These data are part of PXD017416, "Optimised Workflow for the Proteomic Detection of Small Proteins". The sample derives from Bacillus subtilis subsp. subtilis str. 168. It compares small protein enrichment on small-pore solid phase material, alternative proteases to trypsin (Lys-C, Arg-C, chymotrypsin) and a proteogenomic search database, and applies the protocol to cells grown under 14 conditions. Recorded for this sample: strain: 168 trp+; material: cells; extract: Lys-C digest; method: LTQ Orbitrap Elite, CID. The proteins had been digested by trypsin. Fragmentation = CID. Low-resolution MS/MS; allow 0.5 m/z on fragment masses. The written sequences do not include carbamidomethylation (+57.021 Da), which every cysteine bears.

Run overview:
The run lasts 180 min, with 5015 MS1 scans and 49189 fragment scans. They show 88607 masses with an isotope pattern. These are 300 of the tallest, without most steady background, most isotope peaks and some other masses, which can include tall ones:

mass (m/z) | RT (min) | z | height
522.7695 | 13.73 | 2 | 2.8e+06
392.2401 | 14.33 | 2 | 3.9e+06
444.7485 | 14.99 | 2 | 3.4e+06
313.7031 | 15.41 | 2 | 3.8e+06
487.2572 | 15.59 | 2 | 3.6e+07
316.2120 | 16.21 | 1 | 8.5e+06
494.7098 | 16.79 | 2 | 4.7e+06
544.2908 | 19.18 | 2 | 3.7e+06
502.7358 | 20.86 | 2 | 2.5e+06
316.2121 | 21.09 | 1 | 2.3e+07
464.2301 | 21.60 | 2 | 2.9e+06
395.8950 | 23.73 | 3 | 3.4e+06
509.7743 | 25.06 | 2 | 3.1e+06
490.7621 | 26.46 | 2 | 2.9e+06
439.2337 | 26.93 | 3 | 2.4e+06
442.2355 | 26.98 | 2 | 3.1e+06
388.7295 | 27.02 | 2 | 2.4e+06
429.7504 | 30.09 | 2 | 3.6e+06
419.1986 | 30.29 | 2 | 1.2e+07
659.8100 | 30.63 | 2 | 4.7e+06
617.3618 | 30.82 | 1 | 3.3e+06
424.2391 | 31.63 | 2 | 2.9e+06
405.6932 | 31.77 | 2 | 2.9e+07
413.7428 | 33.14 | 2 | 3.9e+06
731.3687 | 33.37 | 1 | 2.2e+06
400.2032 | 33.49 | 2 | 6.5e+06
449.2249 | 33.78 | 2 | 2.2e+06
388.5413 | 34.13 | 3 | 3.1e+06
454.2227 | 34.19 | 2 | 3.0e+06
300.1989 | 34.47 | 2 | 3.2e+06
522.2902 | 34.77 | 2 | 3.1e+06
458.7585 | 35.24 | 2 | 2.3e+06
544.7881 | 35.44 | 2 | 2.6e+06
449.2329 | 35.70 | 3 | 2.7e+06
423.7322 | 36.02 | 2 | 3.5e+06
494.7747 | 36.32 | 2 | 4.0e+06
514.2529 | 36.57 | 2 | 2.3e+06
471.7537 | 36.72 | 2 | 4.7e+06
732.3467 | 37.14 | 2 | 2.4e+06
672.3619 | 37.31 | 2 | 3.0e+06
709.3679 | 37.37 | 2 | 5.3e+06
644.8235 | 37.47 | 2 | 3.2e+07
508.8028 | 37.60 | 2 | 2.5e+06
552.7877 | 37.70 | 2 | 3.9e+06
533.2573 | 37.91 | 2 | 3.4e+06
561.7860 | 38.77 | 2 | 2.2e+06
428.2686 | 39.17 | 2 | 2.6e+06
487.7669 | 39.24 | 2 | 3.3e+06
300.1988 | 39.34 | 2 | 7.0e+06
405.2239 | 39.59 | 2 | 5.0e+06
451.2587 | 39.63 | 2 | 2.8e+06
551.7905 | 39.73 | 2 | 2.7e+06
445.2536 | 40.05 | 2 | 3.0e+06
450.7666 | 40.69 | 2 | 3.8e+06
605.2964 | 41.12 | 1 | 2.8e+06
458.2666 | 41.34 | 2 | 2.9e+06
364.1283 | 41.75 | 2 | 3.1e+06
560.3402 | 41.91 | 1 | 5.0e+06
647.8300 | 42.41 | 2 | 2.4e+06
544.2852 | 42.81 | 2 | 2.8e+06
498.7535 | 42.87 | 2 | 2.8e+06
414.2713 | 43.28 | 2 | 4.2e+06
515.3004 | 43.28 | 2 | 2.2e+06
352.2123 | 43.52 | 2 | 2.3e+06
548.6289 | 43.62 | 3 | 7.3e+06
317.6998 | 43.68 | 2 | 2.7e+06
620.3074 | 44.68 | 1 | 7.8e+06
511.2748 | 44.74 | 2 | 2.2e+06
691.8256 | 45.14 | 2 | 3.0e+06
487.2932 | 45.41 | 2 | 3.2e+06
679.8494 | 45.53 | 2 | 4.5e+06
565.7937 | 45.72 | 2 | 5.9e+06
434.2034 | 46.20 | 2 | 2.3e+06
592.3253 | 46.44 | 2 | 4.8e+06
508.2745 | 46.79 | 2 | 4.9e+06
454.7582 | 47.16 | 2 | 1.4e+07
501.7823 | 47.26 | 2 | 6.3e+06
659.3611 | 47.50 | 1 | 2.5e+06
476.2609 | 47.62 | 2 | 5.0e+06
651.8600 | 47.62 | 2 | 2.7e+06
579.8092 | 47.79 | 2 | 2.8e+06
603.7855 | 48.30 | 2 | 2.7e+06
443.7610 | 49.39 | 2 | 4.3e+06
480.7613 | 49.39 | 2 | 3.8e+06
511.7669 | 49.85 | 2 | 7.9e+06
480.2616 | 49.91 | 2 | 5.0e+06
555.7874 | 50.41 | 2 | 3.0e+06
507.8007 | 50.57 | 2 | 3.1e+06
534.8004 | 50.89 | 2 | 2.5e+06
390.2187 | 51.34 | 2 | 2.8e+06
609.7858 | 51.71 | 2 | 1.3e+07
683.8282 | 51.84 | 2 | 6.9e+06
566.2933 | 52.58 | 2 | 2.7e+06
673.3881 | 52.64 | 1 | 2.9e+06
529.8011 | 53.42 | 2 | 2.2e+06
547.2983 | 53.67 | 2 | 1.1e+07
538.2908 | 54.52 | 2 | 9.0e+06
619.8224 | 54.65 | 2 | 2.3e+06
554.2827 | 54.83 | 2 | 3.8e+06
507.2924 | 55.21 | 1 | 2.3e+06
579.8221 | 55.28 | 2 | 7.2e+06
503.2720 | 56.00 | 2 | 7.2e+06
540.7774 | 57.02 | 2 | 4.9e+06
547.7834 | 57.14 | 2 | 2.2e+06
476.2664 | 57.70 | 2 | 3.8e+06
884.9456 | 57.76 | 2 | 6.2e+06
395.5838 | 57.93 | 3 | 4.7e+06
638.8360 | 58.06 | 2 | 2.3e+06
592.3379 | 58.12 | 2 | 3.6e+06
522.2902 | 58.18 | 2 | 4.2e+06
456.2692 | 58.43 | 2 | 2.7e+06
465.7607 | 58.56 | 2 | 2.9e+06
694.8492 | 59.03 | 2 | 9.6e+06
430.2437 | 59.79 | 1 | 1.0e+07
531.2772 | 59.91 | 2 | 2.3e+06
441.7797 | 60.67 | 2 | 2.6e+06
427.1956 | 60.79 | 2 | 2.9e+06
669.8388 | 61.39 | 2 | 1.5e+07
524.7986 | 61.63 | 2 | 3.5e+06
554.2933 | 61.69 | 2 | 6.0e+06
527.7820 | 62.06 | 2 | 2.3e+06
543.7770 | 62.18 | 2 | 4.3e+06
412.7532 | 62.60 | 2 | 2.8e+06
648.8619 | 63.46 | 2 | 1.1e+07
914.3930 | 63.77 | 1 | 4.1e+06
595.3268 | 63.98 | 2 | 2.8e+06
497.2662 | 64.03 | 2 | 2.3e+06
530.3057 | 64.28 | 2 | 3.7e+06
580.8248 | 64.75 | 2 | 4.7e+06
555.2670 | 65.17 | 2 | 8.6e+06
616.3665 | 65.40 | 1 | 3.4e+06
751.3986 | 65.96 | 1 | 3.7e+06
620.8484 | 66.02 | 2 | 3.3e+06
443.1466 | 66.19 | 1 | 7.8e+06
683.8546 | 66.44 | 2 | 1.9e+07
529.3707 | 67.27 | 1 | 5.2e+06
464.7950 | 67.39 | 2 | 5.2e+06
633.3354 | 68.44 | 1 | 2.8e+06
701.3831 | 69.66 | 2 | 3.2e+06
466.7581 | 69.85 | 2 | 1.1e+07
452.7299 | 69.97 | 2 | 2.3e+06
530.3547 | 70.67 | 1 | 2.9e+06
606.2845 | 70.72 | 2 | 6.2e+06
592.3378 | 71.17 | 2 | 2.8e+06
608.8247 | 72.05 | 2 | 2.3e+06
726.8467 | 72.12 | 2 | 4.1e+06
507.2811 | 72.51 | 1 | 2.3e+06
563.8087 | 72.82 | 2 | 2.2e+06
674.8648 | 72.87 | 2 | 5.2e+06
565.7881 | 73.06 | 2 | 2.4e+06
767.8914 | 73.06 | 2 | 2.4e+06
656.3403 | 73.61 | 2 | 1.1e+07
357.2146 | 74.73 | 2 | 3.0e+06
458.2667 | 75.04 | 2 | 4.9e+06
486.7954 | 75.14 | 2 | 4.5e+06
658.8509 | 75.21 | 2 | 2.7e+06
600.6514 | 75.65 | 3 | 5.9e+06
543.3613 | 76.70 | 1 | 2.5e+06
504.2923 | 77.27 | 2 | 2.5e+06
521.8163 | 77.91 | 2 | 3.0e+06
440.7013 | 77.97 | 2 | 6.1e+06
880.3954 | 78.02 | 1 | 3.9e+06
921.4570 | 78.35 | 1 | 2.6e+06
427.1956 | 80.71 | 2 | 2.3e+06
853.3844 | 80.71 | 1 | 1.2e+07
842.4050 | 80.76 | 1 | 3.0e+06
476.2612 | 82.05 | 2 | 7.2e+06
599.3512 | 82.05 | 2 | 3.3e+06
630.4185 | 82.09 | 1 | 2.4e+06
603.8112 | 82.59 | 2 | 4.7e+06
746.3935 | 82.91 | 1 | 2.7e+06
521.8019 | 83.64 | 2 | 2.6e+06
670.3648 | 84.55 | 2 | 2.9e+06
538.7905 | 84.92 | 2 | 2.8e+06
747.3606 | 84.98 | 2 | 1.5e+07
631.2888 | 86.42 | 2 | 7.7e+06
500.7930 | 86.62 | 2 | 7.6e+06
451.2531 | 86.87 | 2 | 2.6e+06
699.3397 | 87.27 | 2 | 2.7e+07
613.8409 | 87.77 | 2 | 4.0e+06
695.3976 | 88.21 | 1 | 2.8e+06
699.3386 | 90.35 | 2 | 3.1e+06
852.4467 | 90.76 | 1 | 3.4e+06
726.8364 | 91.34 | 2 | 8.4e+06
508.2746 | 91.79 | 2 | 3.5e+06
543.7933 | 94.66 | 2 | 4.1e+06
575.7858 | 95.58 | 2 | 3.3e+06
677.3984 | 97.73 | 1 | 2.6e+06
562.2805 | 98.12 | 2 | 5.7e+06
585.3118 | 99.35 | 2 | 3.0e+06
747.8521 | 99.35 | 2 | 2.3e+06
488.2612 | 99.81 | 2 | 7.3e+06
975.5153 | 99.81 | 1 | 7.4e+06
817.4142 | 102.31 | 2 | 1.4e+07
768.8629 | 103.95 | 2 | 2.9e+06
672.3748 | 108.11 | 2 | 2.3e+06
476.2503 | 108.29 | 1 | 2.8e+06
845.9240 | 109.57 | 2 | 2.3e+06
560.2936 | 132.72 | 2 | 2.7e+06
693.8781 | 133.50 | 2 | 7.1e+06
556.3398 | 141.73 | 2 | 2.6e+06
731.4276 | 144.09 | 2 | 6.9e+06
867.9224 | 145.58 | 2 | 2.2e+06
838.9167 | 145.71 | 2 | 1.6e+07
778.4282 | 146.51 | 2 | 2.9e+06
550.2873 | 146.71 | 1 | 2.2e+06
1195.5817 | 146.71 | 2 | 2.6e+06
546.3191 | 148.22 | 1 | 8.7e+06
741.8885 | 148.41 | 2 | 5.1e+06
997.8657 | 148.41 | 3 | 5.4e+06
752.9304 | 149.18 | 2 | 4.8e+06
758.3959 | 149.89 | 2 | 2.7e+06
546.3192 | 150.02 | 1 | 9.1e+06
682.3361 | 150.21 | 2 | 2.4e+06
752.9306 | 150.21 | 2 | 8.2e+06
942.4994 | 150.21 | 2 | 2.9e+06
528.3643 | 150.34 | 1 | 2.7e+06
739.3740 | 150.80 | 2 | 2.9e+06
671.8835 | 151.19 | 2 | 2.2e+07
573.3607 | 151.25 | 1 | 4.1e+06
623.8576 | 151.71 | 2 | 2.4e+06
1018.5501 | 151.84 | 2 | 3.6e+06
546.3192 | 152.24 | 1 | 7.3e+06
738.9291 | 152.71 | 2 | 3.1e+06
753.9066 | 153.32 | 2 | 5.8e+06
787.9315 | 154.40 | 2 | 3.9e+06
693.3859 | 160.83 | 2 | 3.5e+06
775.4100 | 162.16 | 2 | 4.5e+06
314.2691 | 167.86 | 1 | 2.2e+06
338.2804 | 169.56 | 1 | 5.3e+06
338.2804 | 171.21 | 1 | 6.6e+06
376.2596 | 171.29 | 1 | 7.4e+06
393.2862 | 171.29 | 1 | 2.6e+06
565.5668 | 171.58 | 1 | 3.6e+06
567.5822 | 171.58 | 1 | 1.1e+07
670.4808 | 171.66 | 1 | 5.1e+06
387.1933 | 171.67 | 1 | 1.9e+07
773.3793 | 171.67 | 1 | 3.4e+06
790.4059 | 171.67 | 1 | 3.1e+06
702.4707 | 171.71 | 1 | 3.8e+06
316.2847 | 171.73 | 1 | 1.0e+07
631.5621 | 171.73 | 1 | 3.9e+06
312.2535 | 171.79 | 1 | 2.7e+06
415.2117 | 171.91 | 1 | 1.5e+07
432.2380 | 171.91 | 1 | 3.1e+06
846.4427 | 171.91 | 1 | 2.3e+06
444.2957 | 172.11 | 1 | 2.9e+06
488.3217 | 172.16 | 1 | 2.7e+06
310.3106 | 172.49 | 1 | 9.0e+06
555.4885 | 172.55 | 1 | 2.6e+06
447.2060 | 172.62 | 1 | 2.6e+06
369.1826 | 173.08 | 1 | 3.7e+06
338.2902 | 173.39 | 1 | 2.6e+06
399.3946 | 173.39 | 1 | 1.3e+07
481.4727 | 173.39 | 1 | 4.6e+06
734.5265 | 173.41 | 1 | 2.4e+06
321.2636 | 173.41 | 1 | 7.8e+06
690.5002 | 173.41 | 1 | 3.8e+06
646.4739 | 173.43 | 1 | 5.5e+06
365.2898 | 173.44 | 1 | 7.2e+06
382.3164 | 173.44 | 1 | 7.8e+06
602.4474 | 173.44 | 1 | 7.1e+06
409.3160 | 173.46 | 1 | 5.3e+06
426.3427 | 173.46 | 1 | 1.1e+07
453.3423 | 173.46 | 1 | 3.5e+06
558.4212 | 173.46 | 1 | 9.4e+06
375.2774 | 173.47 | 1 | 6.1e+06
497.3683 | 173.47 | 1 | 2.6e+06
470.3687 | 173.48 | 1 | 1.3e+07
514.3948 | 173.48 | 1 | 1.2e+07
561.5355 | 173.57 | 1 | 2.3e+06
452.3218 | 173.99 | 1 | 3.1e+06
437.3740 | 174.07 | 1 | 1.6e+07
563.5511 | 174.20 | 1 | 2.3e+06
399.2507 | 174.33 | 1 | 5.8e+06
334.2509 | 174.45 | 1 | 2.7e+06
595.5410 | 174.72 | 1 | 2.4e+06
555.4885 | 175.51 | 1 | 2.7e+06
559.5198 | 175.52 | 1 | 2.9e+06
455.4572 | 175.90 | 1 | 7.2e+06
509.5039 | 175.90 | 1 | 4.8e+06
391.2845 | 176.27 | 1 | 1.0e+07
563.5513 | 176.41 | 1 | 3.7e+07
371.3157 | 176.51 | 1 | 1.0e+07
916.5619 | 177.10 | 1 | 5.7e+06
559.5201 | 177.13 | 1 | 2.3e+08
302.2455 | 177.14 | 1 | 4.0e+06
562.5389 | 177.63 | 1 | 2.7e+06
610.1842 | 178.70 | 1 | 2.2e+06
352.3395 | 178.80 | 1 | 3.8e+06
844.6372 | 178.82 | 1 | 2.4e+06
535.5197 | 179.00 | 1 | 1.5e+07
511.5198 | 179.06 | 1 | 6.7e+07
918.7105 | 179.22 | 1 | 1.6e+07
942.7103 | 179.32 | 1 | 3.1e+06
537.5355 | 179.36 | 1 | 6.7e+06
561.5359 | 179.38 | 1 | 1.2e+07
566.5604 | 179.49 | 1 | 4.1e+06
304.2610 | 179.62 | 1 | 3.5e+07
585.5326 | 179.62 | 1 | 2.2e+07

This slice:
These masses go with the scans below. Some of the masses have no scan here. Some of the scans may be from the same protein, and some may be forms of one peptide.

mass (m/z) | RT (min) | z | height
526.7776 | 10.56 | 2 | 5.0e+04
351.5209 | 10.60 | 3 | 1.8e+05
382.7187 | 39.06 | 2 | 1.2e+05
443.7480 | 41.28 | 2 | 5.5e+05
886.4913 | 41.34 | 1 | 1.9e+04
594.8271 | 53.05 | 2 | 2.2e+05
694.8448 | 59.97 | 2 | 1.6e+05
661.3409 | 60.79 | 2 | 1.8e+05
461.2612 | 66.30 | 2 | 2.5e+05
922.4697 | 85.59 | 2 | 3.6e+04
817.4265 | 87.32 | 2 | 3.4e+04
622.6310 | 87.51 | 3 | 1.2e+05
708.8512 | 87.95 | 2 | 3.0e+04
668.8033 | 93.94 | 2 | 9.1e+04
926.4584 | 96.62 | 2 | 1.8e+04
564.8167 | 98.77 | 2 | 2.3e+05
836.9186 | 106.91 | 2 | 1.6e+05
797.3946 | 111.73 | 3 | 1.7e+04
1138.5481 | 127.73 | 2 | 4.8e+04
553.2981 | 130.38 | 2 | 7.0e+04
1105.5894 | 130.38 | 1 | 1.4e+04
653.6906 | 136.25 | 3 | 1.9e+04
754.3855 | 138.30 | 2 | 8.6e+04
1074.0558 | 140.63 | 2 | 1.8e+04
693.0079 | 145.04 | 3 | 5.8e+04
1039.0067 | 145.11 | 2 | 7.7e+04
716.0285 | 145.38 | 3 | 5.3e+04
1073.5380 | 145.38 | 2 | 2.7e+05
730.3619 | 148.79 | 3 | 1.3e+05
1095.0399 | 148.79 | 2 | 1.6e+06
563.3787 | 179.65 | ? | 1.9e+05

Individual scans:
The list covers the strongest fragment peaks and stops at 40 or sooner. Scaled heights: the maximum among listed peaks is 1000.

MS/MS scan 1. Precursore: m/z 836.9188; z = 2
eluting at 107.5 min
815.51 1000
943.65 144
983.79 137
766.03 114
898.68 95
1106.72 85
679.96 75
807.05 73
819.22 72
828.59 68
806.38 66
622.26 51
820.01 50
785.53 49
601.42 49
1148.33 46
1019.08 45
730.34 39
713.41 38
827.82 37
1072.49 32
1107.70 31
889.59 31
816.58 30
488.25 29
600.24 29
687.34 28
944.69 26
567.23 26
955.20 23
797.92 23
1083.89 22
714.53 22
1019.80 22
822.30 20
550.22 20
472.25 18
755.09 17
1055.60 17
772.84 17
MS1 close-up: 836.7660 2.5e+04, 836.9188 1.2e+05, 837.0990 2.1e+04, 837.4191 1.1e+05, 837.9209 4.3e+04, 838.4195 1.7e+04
Putative IDs:
* (carb)-VGDDHYGTAILNNLK: 85%
* none of these: 15%
Matched peaks:
943.65,y9
766.03,y14^2+
1106.72,y10
679.96,y12^2+
785.53,y7
601.42,y5
730.34,b6
1072.49,b10
1107.70,y10 iso1
488.25,y4
944.69,y9 iso1
567.23,b5
714.53,y6

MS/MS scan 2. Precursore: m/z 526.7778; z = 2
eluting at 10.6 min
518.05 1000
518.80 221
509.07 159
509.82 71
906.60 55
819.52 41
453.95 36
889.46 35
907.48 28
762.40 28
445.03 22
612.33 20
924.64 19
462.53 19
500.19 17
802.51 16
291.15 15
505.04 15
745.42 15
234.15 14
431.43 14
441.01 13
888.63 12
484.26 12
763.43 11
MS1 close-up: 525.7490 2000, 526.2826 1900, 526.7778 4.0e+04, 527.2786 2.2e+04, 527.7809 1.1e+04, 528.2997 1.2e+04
Putative IDs:
* QGVRYSAGSK: 99%
Matched peaks:
518.05,p-18^2+
819.52,b8
889.46,b9-17
762.40,b7
763.43,b7 iso1

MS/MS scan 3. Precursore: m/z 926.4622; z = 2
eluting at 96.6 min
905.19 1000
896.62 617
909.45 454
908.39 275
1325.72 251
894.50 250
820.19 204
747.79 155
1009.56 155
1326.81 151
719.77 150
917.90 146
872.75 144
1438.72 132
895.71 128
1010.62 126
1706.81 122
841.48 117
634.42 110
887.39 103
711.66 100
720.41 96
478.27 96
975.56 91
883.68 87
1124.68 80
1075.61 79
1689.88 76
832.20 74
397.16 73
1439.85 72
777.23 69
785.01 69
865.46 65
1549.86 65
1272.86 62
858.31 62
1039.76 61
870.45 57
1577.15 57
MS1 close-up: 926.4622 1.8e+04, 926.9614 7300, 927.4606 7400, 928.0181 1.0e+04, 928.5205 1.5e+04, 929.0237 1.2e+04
Putative IDs:
* (carb)-QLEISNDDFIRTTEK: 80%
* none of these: 20%
Matched peaks:
1325.72,y11
894.50,y7
1009.56,y8
1326.81,y11 iso1
719.77,y12^2+
1438.72,y12
1010.62,y8 iso1
634.42,y5
478.27,y4
1124.68,y9
397.16,b3-17
1439.85,y12 iso1
1549.86,y13-18

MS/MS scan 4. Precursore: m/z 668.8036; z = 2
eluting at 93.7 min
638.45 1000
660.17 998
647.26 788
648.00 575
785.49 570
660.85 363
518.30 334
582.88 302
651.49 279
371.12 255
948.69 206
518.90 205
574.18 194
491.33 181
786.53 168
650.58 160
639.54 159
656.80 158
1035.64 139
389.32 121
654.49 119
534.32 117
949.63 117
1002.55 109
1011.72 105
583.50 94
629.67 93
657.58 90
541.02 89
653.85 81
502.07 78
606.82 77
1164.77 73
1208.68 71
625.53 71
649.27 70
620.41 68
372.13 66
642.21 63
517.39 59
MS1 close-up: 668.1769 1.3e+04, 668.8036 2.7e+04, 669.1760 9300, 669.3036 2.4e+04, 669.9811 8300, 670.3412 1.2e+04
Putative IDs:
* (carb)-EESYFFRMGK: 85%
* none of these: 15%
Matched peaks:
638.45,y5
660.17,p-18^2+
785.49,y6
518.30,y8^2+
582.88,y9^2+
371.12,b3-18
948.69,y7
491.33,y4
786.53,y6 iso1
639.54,y5 iso1
1035.64,y8
389.32,b3
534.32,b4-18
949.63,y7 iso1
1002.55,b7
502.07,b7^2+
1164.77,y9
620.41,y5-18
372.13,b3-18 iso1

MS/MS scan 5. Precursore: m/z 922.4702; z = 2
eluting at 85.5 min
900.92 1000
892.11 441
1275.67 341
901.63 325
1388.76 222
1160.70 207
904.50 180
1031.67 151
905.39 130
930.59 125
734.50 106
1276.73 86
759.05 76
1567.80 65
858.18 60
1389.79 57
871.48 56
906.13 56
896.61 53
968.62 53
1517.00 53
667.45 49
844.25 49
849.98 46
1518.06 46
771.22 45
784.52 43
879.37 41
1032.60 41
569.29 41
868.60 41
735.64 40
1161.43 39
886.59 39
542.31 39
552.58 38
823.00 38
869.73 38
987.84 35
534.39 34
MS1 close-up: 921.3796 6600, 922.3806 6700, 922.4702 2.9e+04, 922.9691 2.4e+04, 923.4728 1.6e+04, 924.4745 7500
Putative IDs: unknown

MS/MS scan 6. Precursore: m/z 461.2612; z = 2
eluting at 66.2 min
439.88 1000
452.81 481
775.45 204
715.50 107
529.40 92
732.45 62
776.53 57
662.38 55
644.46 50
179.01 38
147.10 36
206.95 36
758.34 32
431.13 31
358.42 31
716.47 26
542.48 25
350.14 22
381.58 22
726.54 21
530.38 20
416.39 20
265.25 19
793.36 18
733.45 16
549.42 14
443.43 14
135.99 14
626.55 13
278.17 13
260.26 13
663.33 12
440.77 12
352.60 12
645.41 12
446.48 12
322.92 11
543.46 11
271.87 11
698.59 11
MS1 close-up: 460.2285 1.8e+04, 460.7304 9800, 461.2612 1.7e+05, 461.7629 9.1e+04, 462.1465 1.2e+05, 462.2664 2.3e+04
Putative IDs:
* (carb)-YADRLLK: 85%
* none of these: 15%
Matched peaks:
775.45,b6
715.50,y6
529.40,y4
776.53,b6 iso1
662.38,b5
644.46,y5
179.01,a1
147.10,y1
758.34,b6-17
358.42,y6^2+
716.47,y6 iso1
530.38,y4 iso1
663.33,b5 iso1

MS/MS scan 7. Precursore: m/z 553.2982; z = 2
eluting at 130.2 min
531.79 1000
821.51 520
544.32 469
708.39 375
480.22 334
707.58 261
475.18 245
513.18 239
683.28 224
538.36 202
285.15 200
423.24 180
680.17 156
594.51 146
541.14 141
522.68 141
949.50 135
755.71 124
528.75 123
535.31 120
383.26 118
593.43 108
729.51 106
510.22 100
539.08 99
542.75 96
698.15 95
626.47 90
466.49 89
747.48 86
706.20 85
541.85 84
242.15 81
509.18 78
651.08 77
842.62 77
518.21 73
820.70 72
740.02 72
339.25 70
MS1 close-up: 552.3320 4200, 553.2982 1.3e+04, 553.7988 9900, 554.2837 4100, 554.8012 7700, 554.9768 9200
Putative IDs:
* (carb)-LQLDLGFEK: 90%
Matched peaks:
821.51,y7
544.32,p-18^2+
708.39,y6
480.22,y4
475.18,y8^2+
513.18,b4
683.28,b6
285.15,b2
423.24,y3
949.50,y8
593.43,y5
626.47,b5

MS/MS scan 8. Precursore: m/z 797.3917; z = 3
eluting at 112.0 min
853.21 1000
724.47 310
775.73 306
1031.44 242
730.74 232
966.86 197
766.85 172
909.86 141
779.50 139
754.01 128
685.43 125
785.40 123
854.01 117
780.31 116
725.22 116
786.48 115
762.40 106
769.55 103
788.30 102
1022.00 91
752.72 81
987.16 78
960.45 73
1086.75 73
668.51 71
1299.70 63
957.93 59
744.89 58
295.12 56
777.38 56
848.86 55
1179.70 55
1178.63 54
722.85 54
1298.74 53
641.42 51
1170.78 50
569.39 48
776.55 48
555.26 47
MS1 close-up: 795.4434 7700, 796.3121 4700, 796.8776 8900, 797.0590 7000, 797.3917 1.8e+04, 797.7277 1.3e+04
Putative IDs:
* AEQENITPQEYVDRAAADIQK isolated at M+1: 75%
* AEQENITPQ(deam)EYVDRAAADIQK: 10%
* none of these: 15%
Matched peaks under the best match:
853.21,y15^2+
724.47,y19-18^3+
1031.44,y18^2+
730.74,y19^3+
966.86,y17^2+
909.86,y16^2+
754.01,y13^2+
685.43,b6
769.55,b7-17
1022.00,y18-18^2+
1086.75,y10
668.51,b6-17
744.89,y13-18^2+
569.39,y15^3+
555.26,b5-17

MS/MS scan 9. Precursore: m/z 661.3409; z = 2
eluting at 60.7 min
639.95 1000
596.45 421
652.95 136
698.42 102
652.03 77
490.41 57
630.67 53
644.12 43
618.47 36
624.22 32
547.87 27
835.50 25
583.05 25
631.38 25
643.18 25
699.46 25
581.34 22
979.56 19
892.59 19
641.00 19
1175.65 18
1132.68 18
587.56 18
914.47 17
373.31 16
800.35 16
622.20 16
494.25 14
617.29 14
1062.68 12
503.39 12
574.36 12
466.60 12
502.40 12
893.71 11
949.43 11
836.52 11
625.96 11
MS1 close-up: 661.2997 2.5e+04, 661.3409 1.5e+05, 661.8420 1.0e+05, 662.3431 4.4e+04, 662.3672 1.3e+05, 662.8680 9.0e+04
Putative IDs:
* (carb)-SPDSGHPVELIK: 85%
* none of these: 15%
Matched peaks:
596.45,y11^2+
698.42,y6
490.41,y9^2+
624.22,b6
547.87,y10^2+
835.50,y7
699.46,y6 iso1
373.31,y3
949.43,b9
836.52,y7 iso1

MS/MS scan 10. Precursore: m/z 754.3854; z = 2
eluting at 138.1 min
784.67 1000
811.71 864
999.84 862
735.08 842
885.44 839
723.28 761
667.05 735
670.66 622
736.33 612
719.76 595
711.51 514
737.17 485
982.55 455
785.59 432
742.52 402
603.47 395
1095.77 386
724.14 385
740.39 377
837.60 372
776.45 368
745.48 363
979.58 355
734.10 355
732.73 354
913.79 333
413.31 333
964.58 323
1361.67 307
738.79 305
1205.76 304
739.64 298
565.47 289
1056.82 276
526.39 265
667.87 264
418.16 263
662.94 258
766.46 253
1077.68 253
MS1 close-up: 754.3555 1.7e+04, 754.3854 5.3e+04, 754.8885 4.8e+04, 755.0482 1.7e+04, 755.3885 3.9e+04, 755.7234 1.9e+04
Putative IDs:
* (carb)-QQILDTFETEIK: 40%
* none of these: 60%
Matched peaks:
982.55,y8
742.52,b6
1095.77,y9
745.48,p-18^2+
413.31,b3
1361.67,b11
526.39,b4
766.46,y6
1077.68,y9-18

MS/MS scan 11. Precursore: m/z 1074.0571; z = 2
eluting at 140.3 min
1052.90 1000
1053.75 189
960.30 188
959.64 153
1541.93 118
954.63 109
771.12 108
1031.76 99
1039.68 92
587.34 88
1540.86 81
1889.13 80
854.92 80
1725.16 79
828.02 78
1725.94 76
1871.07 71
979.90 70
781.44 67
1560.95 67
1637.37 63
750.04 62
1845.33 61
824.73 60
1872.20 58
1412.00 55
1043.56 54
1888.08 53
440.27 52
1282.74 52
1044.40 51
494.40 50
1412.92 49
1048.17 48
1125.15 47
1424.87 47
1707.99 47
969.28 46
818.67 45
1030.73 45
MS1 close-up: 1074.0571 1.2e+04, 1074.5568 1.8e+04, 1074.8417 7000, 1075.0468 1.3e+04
Putative IDs:
* (carb)-GEPLFPRLEAEEEIAYIK: 45%
* (carb)-GEPLFPRIEAEEEIAYIK: 45%
* none of these: 10%
Matched peaks under the best match:
959.64,y16^2+
771.12,b13^2+
587.34,b5
1540.86,b13
1725.16,b15
1871.07,b16-17
1560.95,y13
1872.20,b16-17 iso1
1412.00,b12
1888.08,b16
440.27,b4
1282.74,b11
494.40,y4
1412.92,b12 iso1

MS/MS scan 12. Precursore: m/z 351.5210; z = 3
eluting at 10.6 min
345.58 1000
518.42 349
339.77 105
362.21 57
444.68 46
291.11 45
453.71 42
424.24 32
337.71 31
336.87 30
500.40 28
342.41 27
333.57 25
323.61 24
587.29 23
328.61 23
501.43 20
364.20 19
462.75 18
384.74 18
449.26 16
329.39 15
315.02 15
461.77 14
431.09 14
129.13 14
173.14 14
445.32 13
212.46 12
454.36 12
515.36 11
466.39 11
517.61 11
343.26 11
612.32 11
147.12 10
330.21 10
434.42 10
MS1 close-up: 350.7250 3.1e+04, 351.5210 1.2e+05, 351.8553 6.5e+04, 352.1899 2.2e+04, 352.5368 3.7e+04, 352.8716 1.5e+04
Putative IDs:
* QGVRYSAGSK: 99%
Matched peaks:
345.58,p-18^3+
362.21,y4
444.68,b9-18^2+
291.11,y3
424.24,b4-17
587.29,b5-17

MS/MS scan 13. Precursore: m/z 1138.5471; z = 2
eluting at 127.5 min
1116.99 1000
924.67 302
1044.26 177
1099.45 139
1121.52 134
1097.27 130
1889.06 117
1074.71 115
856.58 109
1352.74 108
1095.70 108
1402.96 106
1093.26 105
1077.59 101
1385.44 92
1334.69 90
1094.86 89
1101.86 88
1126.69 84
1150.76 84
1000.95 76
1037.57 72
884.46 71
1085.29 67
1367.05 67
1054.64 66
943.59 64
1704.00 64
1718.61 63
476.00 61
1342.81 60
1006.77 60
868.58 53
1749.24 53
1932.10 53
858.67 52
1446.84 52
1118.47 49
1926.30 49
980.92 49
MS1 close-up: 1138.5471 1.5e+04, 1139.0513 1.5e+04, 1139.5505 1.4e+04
Putative IDs:
* (carb)-PQENNTFYITTPIYYPSGK: 35%
* none of these: 65%
Matched peaks:
924.67,y8
1889.06,b15
856.58,b7-18
1352.74,b11
1402.96,y12
1334.69,b11-18
1126.69,y10
1150.76,b9
1037.57,b8

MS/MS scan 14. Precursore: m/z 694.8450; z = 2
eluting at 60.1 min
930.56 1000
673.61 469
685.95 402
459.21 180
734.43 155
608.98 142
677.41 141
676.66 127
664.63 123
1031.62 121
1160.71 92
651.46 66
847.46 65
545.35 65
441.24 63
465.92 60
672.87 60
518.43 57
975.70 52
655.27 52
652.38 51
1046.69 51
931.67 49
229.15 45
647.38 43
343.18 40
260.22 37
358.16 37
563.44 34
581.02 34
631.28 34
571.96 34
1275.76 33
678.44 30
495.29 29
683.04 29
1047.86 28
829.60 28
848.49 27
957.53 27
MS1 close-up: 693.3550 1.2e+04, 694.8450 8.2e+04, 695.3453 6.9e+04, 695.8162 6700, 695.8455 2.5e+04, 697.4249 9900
Putative IDs:
* LDETPVSEEELK: 99%
Matched peaks:
930.56,y8
685.95,p-18^2+
459.21,b4
734.43,y6
1031.62,y9
1160.71,y10
441.24,b4-18
465.92,y8^2+
518.43,y4
655.27,b6
931.67,y8 iso1
229.15,b2
647.38,y5
260.22,y2
358.16,b3
581.02,y10^2+
1275.76,y11

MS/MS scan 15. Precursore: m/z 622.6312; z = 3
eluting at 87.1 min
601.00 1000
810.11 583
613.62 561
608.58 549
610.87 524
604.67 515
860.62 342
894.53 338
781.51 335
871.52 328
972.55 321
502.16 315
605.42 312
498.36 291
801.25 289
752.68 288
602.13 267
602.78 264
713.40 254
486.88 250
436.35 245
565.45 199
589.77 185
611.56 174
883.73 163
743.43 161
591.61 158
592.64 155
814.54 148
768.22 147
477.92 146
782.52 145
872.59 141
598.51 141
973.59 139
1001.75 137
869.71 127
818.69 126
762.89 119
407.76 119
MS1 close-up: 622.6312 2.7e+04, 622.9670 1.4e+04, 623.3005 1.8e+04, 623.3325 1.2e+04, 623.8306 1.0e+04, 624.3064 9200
Putative IDs:
* (carb)-GFDVRYLTGTDEHGQK: 85%
* none of these: 15%
Matched peaks:
810.11,y14^2+
860.62,b15^2+
894.53,b7
781.51,b6
871.52,y8
972.55,y9
502.16,y13^3+
498.36,b8^2+
752.68,y13^2+
713.40,y6
486.88,y9^2+
436.35,y8^2+
883.73,y15^2+
814.54,y7
768.22,b13^2+
477.92,y9-18^2+
782.52,b6 iso1
872.59,y8 iso1
598.51,y5
973.59,y9 iso1
407.76,y7^2+

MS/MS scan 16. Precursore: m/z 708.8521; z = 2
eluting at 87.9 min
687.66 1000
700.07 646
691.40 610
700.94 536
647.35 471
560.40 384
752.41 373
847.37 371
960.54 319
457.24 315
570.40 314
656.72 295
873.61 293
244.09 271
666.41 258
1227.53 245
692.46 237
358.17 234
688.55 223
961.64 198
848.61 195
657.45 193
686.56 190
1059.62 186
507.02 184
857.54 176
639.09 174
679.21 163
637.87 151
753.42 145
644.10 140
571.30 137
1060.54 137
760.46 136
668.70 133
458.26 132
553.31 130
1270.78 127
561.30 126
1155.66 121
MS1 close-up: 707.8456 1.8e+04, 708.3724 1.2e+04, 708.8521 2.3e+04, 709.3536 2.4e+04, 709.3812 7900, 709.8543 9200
Putative IDs:
* (carb)-AQDVISLSDSNPK: 75%
* none of these: 25%
Matched peaks:
700.07,p-18^2+
647.35,y6
560.40,y5
752.41,b7-18
847.37,y8
960.54,y9
457.24,b4
570.40,b5
244.09,y2
358.17,b3 or y3
961.64,y9 iso1
657.45,b6
1059.62,y10 or b10
857.54,b8
571.30,b5 iso1
760.46,y7
458.26,b4 iso1
553.31,b5-17
1270.78,b12
561.30,y5 iso1
1155.66,b11-18

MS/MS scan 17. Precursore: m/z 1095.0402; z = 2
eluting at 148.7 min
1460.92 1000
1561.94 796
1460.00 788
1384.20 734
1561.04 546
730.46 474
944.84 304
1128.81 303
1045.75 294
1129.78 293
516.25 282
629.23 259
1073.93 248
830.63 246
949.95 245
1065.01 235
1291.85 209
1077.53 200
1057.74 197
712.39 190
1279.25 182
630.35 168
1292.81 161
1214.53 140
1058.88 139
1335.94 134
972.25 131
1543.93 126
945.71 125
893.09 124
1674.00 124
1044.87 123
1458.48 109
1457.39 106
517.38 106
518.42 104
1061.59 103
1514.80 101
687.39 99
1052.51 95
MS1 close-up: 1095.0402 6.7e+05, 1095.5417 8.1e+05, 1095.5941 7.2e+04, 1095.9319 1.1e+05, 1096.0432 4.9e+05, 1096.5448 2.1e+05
Putative IDs:
* (carb)-GANDDITPAYALNALEQIEK: 85%
* none of these: 15%
Matched peaks:
1460.00,y13
1561.04,y14
730.46,b7
944.84,y8
1128.81,y10
516.25,b5
830.63,y7
1291.85,y11
1057.74,y9
712.39,b7-18
1292.81,y11 iso1
1058.88,y9 iso1
1543.93,b15
945.71,y8 iso1
1674.00,y15
1061.59,b10

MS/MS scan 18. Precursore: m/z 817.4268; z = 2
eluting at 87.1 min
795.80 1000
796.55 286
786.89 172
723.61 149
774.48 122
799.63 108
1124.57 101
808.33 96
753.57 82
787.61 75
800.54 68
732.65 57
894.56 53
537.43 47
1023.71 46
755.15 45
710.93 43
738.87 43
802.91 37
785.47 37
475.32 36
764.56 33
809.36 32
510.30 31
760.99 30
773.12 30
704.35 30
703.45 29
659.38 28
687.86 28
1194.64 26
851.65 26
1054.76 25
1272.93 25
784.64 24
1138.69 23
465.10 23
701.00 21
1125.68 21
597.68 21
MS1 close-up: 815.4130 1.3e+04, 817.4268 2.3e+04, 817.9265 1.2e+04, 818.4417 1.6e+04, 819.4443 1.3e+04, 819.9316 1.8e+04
Putative IDs:
* LGPELTEK(carb)GENYLK: 85%
* none of these: 15%
Matched peaks:
723.61,y6
1124.57,y9
808.33,p-18^2+
732.65,y12^2+
537.43,y4
1023.71,y8
510.30,b5
760.99,y13^2+
1194.64,b11-17
1125.68,y9 iso1

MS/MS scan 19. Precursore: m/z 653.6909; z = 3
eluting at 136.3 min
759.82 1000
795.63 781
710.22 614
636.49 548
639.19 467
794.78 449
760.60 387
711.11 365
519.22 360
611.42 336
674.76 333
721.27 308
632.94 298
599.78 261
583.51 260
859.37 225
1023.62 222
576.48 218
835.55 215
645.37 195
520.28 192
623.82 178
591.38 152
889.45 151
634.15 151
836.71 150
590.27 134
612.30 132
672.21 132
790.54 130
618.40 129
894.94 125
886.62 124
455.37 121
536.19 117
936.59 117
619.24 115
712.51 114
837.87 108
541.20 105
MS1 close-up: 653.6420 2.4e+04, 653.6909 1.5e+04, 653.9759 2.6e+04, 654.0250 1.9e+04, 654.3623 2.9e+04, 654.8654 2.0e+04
Putative IDs:
* GANQAVAAARLGAQVFMVGK: 90%
Matched peaks:
759.82,y15^2+
710.22,y14^2+
639.19,y12^2+
794.78,y16^2+
611.42,y18^3+
674.76,y13^2+
859.37,y17^2+
1023.62,b11
576.48,b13^2+
936.59,y9
541.20,b6

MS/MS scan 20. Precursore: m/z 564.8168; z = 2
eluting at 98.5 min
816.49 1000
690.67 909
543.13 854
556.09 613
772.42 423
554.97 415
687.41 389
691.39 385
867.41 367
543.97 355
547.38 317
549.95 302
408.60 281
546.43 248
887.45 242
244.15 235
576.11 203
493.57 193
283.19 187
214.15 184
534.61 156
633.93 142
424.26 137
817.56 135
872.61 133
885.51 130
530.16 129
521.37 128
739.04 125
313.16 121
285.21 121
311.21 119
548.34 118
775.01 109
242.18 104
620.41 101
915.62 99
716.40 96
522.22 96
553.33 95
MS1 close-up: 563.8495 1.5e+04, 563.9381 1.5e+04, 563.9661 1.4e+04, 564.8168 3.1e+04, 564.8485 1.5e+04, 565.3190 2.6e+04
Putative IDs:
* (carb)-VVSIDQSLPK: 85%
* none of these: 15%
Matched peaks:
556.09,p-18^2+
772.42,b7
687.41,y6
867.41,b8-18
887.45,y8
244.15,y2
214.15,a2
424.26,b4-18
885.51,b8
311.21,b3-18
242.18,b2

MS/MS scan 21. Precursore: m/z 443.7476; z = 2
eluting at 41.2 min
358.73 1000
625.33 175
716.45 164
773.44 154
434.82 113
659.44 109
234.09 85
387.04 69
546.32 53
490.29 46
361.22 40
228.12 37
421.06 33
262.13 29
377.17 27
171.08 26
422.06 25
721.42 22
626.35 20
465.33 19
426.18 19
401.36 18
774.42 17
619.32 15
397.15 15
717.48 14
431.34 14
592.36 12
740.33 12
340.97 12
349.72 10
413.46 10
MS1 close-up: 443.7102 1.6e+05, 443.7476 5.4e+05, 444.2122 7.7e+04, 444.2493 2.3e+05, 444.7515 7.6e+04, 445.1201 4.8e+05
Putative IDs:
* LGPELTEK: 99%
Matched peaks:
358.73,y6^2+
716.45,y6
773.44,y7
434.82,p-18^2+
490.29,y4
377.17,y3
171.08,b2
774.42,y7 iso1
397.15,b4
717.48,y6 iso1
740.33,b7

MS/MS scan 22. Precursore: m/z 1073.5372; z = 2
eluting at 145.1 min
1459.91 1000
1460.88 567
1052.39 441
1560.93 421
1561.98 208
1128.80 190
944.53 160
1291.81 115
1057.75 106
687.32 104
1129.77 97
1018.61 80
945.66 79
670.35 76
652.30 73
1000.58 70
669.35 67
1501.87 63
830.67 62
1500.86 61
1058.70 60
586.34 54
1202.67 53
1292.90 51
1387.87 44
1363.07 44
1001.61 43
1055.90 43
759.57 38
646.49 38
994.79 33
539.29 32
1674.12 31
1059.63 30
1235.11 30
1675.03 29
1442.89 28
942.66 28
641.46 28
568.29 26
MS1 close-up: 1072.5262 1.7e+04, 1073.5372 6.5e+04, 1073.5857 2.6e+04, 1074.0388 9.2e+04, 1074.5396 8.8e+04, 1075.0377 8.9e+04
Relative to scan 17, this peptide measures about 43.01 Da lighter. Shared peaks include scan 17's y7, y8, y9, y10, y11, y13, y14 and y15. Shifted by that mass: that scan's b7 to 687.32, b10 to 1018.61, b15 to 1500.86.
Putative IDs:
* GANDDITPAYALNALEQIEK: 99%
Matched peaks:
1459.91,y13
1460.88,y13 iso1
1560.93,y14
1561.98,y14 iso1
1128.80,y10
944.53,y8
1291.81,y11
1057.75,y9
687.32,b7
1129.77,y10 iso1
1018.61,b10
945.66,y8 iso1
670.35,b7-17
1000.58,b10-18
669.35,b7-18
1501.87,b15 iso1
830.67,y7
1500.86,b15
1058.70,y9 iso1
586.34,b6
1202.67,b12
1292.90,y11 iso1
1387.87,b14
759.57,y6
646.49,y5
1674.12,y15
1675.03,y15 iso1
1442.89,y13-17
568.29,b6-18

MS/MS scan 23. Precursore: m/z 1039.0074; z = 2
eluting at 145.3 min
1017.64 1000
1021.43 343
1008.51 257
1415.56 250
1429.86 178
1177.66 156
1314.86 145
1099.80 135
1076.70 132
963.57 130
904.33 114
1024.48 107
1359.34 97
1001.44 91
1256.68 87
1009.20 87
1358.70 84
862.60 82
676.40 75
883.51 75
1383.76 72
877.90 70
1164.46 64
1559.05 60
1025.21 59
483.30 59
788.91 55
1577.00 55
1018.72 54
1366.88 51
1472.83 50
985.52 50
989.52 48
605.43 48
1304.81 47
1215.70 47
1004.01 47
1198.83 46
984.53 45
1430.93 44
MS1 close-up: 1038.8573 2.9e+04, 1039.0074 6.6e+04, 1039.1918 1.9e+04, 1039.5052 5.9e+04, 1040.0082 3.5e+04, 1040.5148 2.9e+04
Putative IDs:
* (carb)-GAVTEFDHTLTSVAEETVK: 75%
* none of these: 25%
Matched peaks:
1429.86,y13
1177.66,y11
1314.86,y12
1076.70,y10
963.57,y9
904.33,y16^2+
1001.44,b9
862.60,y8
676.40,y6
883.51,b8-17
1383.76,b13-18
1559.05,y14-18
483.30,b5-18
788.91,y14^2+
1577.00,y14
1472.83,b14
605.43,y5
1215.70,b11
984.53,b9-17
1430.93,y13 iso1

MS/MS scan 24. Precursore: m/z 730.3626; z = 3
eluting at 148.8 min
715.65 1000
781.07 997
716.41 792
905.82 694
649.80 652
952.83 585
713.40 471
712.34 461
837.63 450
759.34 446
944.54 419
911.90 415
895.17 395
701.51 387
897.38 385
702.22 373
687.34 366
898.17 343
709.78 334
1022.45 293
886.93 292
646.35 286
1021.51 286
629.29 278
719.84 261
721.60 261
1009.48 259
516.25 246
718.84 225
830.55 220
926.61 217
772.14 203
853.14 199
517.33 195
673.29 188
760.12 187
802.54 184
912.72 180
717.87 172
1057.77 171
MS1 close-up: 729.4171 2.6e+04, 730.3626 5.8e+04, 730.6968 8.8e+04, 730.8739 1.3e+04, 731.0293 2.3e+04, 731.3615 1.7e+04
The same neutral mass as scan 17, in a different charge state and at about the same time. The peaks in common include that scan's b5, y7 and y8.
Putative IDs:
* (carb)-GANDDITPAYALNALEQIEK: 85%
* none of these: 15%
Matched peaks:
715.65,b14^2+
781.07,y14^2+
952.83,y17^2+
712.34,b7-18
837.63,y15^2+
759.34,y6
944.54,y8
895.17,y16^2+
646.35,y5
629.29,b6
1009.48,y18^2+
516.25,b5
830.55,y7
517.33,y4

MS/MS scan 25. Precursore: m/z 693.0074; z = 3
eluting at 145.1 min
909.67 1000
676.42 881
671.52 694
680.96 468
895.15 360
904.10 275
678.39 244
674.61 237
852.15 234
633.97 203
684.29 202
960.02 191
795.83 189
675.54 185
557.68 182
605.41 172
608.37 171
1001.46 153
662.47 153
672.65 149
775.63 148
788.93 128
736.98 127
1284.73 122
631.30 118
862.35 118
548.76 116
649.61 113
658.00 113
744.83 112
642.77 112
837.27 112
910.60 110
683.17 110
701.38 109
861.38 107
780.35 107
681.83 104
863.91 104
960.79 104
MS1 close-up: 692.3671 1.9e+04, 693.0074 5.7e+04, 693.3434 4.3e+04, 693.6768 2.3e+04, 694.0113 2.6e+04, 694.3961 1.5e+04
Putative IDs:
* (carb)-GAVTEFDHTLTSVAEETVK: 80%
* none of these: 20%
Matched peaks:
676.42,y6
895.15,y16-18^2+
904.10,y16^2+
557.68,b10^2+
605.41,y5
608.37,b11^2+
1001.46,b9
775.63,y7
788.93,y14^2+
736.98,b14^2+
862.35,y8
658.00,y12^2+
701.38,b13^2+

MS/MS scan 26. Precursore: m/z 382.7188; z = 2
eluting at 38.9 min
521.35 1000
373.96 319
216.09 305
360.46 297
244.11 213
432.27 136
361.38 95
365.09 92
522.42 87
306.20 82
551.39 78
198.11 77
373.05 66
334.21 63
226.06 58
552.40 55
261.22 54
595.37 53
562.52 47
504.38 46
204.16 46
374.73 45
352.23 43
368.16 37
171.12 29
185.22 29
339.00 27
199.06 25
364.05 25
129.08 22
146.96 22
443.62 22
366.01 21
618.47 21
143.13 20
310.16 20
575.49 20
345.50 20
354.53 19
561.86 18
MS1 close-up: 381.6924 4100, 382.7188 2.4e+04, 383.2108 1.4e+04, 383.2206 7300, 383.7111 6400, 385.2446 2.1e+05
Putative IDs: unknown

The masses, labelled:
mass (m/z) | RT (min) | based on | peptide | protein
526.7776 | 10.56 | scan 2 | QGVRYSAGSK | rbsK
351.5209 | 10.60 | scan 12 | QGVRYSAGSK | rbsK
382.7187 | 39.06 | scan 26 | no label | -
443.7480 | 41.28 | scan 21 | LGPELTEK | yjcQ
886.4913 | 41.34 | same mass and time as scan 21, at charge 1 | LGPELTEK | yjcQ
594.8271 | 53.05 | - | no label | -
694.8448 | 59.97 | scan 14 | LDETPVSEEELK | dat
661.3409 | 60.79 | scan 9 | (carb)-SPDSGHPVELIK | metG
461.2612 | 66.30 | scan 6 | (carb)-YADRLLK | metG
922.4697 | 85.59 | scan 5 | no label | -
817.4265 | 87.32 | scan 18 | LGPELTEK(carb)GENYLK | yjcQ
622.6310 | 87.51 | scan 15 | (carb)-GFDVRYLTGTDEHGQK | metG
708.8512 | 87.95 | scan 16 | (carb)-AQDVISLSDSNPK (uncertain) | mtnD, if the peptide is right
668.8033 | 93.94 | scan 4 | (carb)-EESYFFRMGK | metG
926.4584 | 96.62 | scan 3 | (carb)-QLEISNDDFIRTTEK (uncertain) | metG, if the peptide is right
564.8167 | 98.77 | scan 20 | (carb)-VVSIDQSLPK | metG
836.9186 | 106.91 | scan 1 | (carb)-VGDDHYGTAILNNLK | rbsK
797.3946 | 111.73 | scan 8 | AEQENITPQEYVDRAAADIQK isolated at M+1 (uncertain) | metG
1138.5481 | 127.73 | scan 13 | (carb)-PQENNTFYITTPIYYPSGK (only a guess) | metG, if the peptide is right
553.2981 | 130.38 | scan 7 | (carb)-LQLDLGFEK | metG
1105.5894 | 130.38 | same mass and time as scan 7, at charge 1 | (carb)-LQLDLGFEK | metG
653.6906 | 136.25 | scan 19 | GANQAVAAARLGAQVFMVGK | rbsK
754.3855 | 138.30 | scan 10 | (carb)-QQILDTFETEIK (only a guess) | mtnD, if the peptide is right
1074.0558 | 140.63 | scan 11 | (carb)-GEPLFPRLEAEEEIAYIK (I or L uncertain) | metG
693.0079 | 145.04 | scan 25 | (carb)-GAVTEFDHTLTSVAEETVK (uncertain) | metG, if the peptide is right
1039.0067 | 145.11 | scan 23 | (carb)-GAVTEFDHTLTSVAEETVK (uncertain) | metG, if the peptide is right
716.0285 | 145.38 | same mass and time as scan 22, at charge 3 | GANDDITPAYALNALEQIEK | rbsK
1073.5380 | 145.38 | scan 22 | GANDDITPAYALNALEQIEK | rbsK
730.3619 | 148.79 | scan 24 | (carb)-GANDDITPAYALNALEQIEK | rbsK
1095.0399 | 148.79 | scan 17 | (carb)-GANDDITPAYALNALEQIEK | rbsK
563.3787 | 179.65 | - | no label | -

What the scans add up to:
- Scans 1, 2, 12, 17, 19, 22 and 24: 4 peptides of Ribokinase (rbsK, P36945). These scans cover residues 41-75, 111-130 and 214-223 of its 293 residues.
- Scans 4, 6, 7, 8, 9, 11, 15 and 20: 8 peptides of Methionine--tRNA ligase (metG, P37465). These scans cover residues 43-58, 63-83, 158-186, 516-533, 590-598 and 650-659 of its 664 residues. Scans 3, 13, 23 and 25 may belong here too.
- Scans 18 and 21: 2 peptides of Uncharacterized protein YjcQ (yjcQ, O31639). These scans cover residues 61-74 of its 94 residues.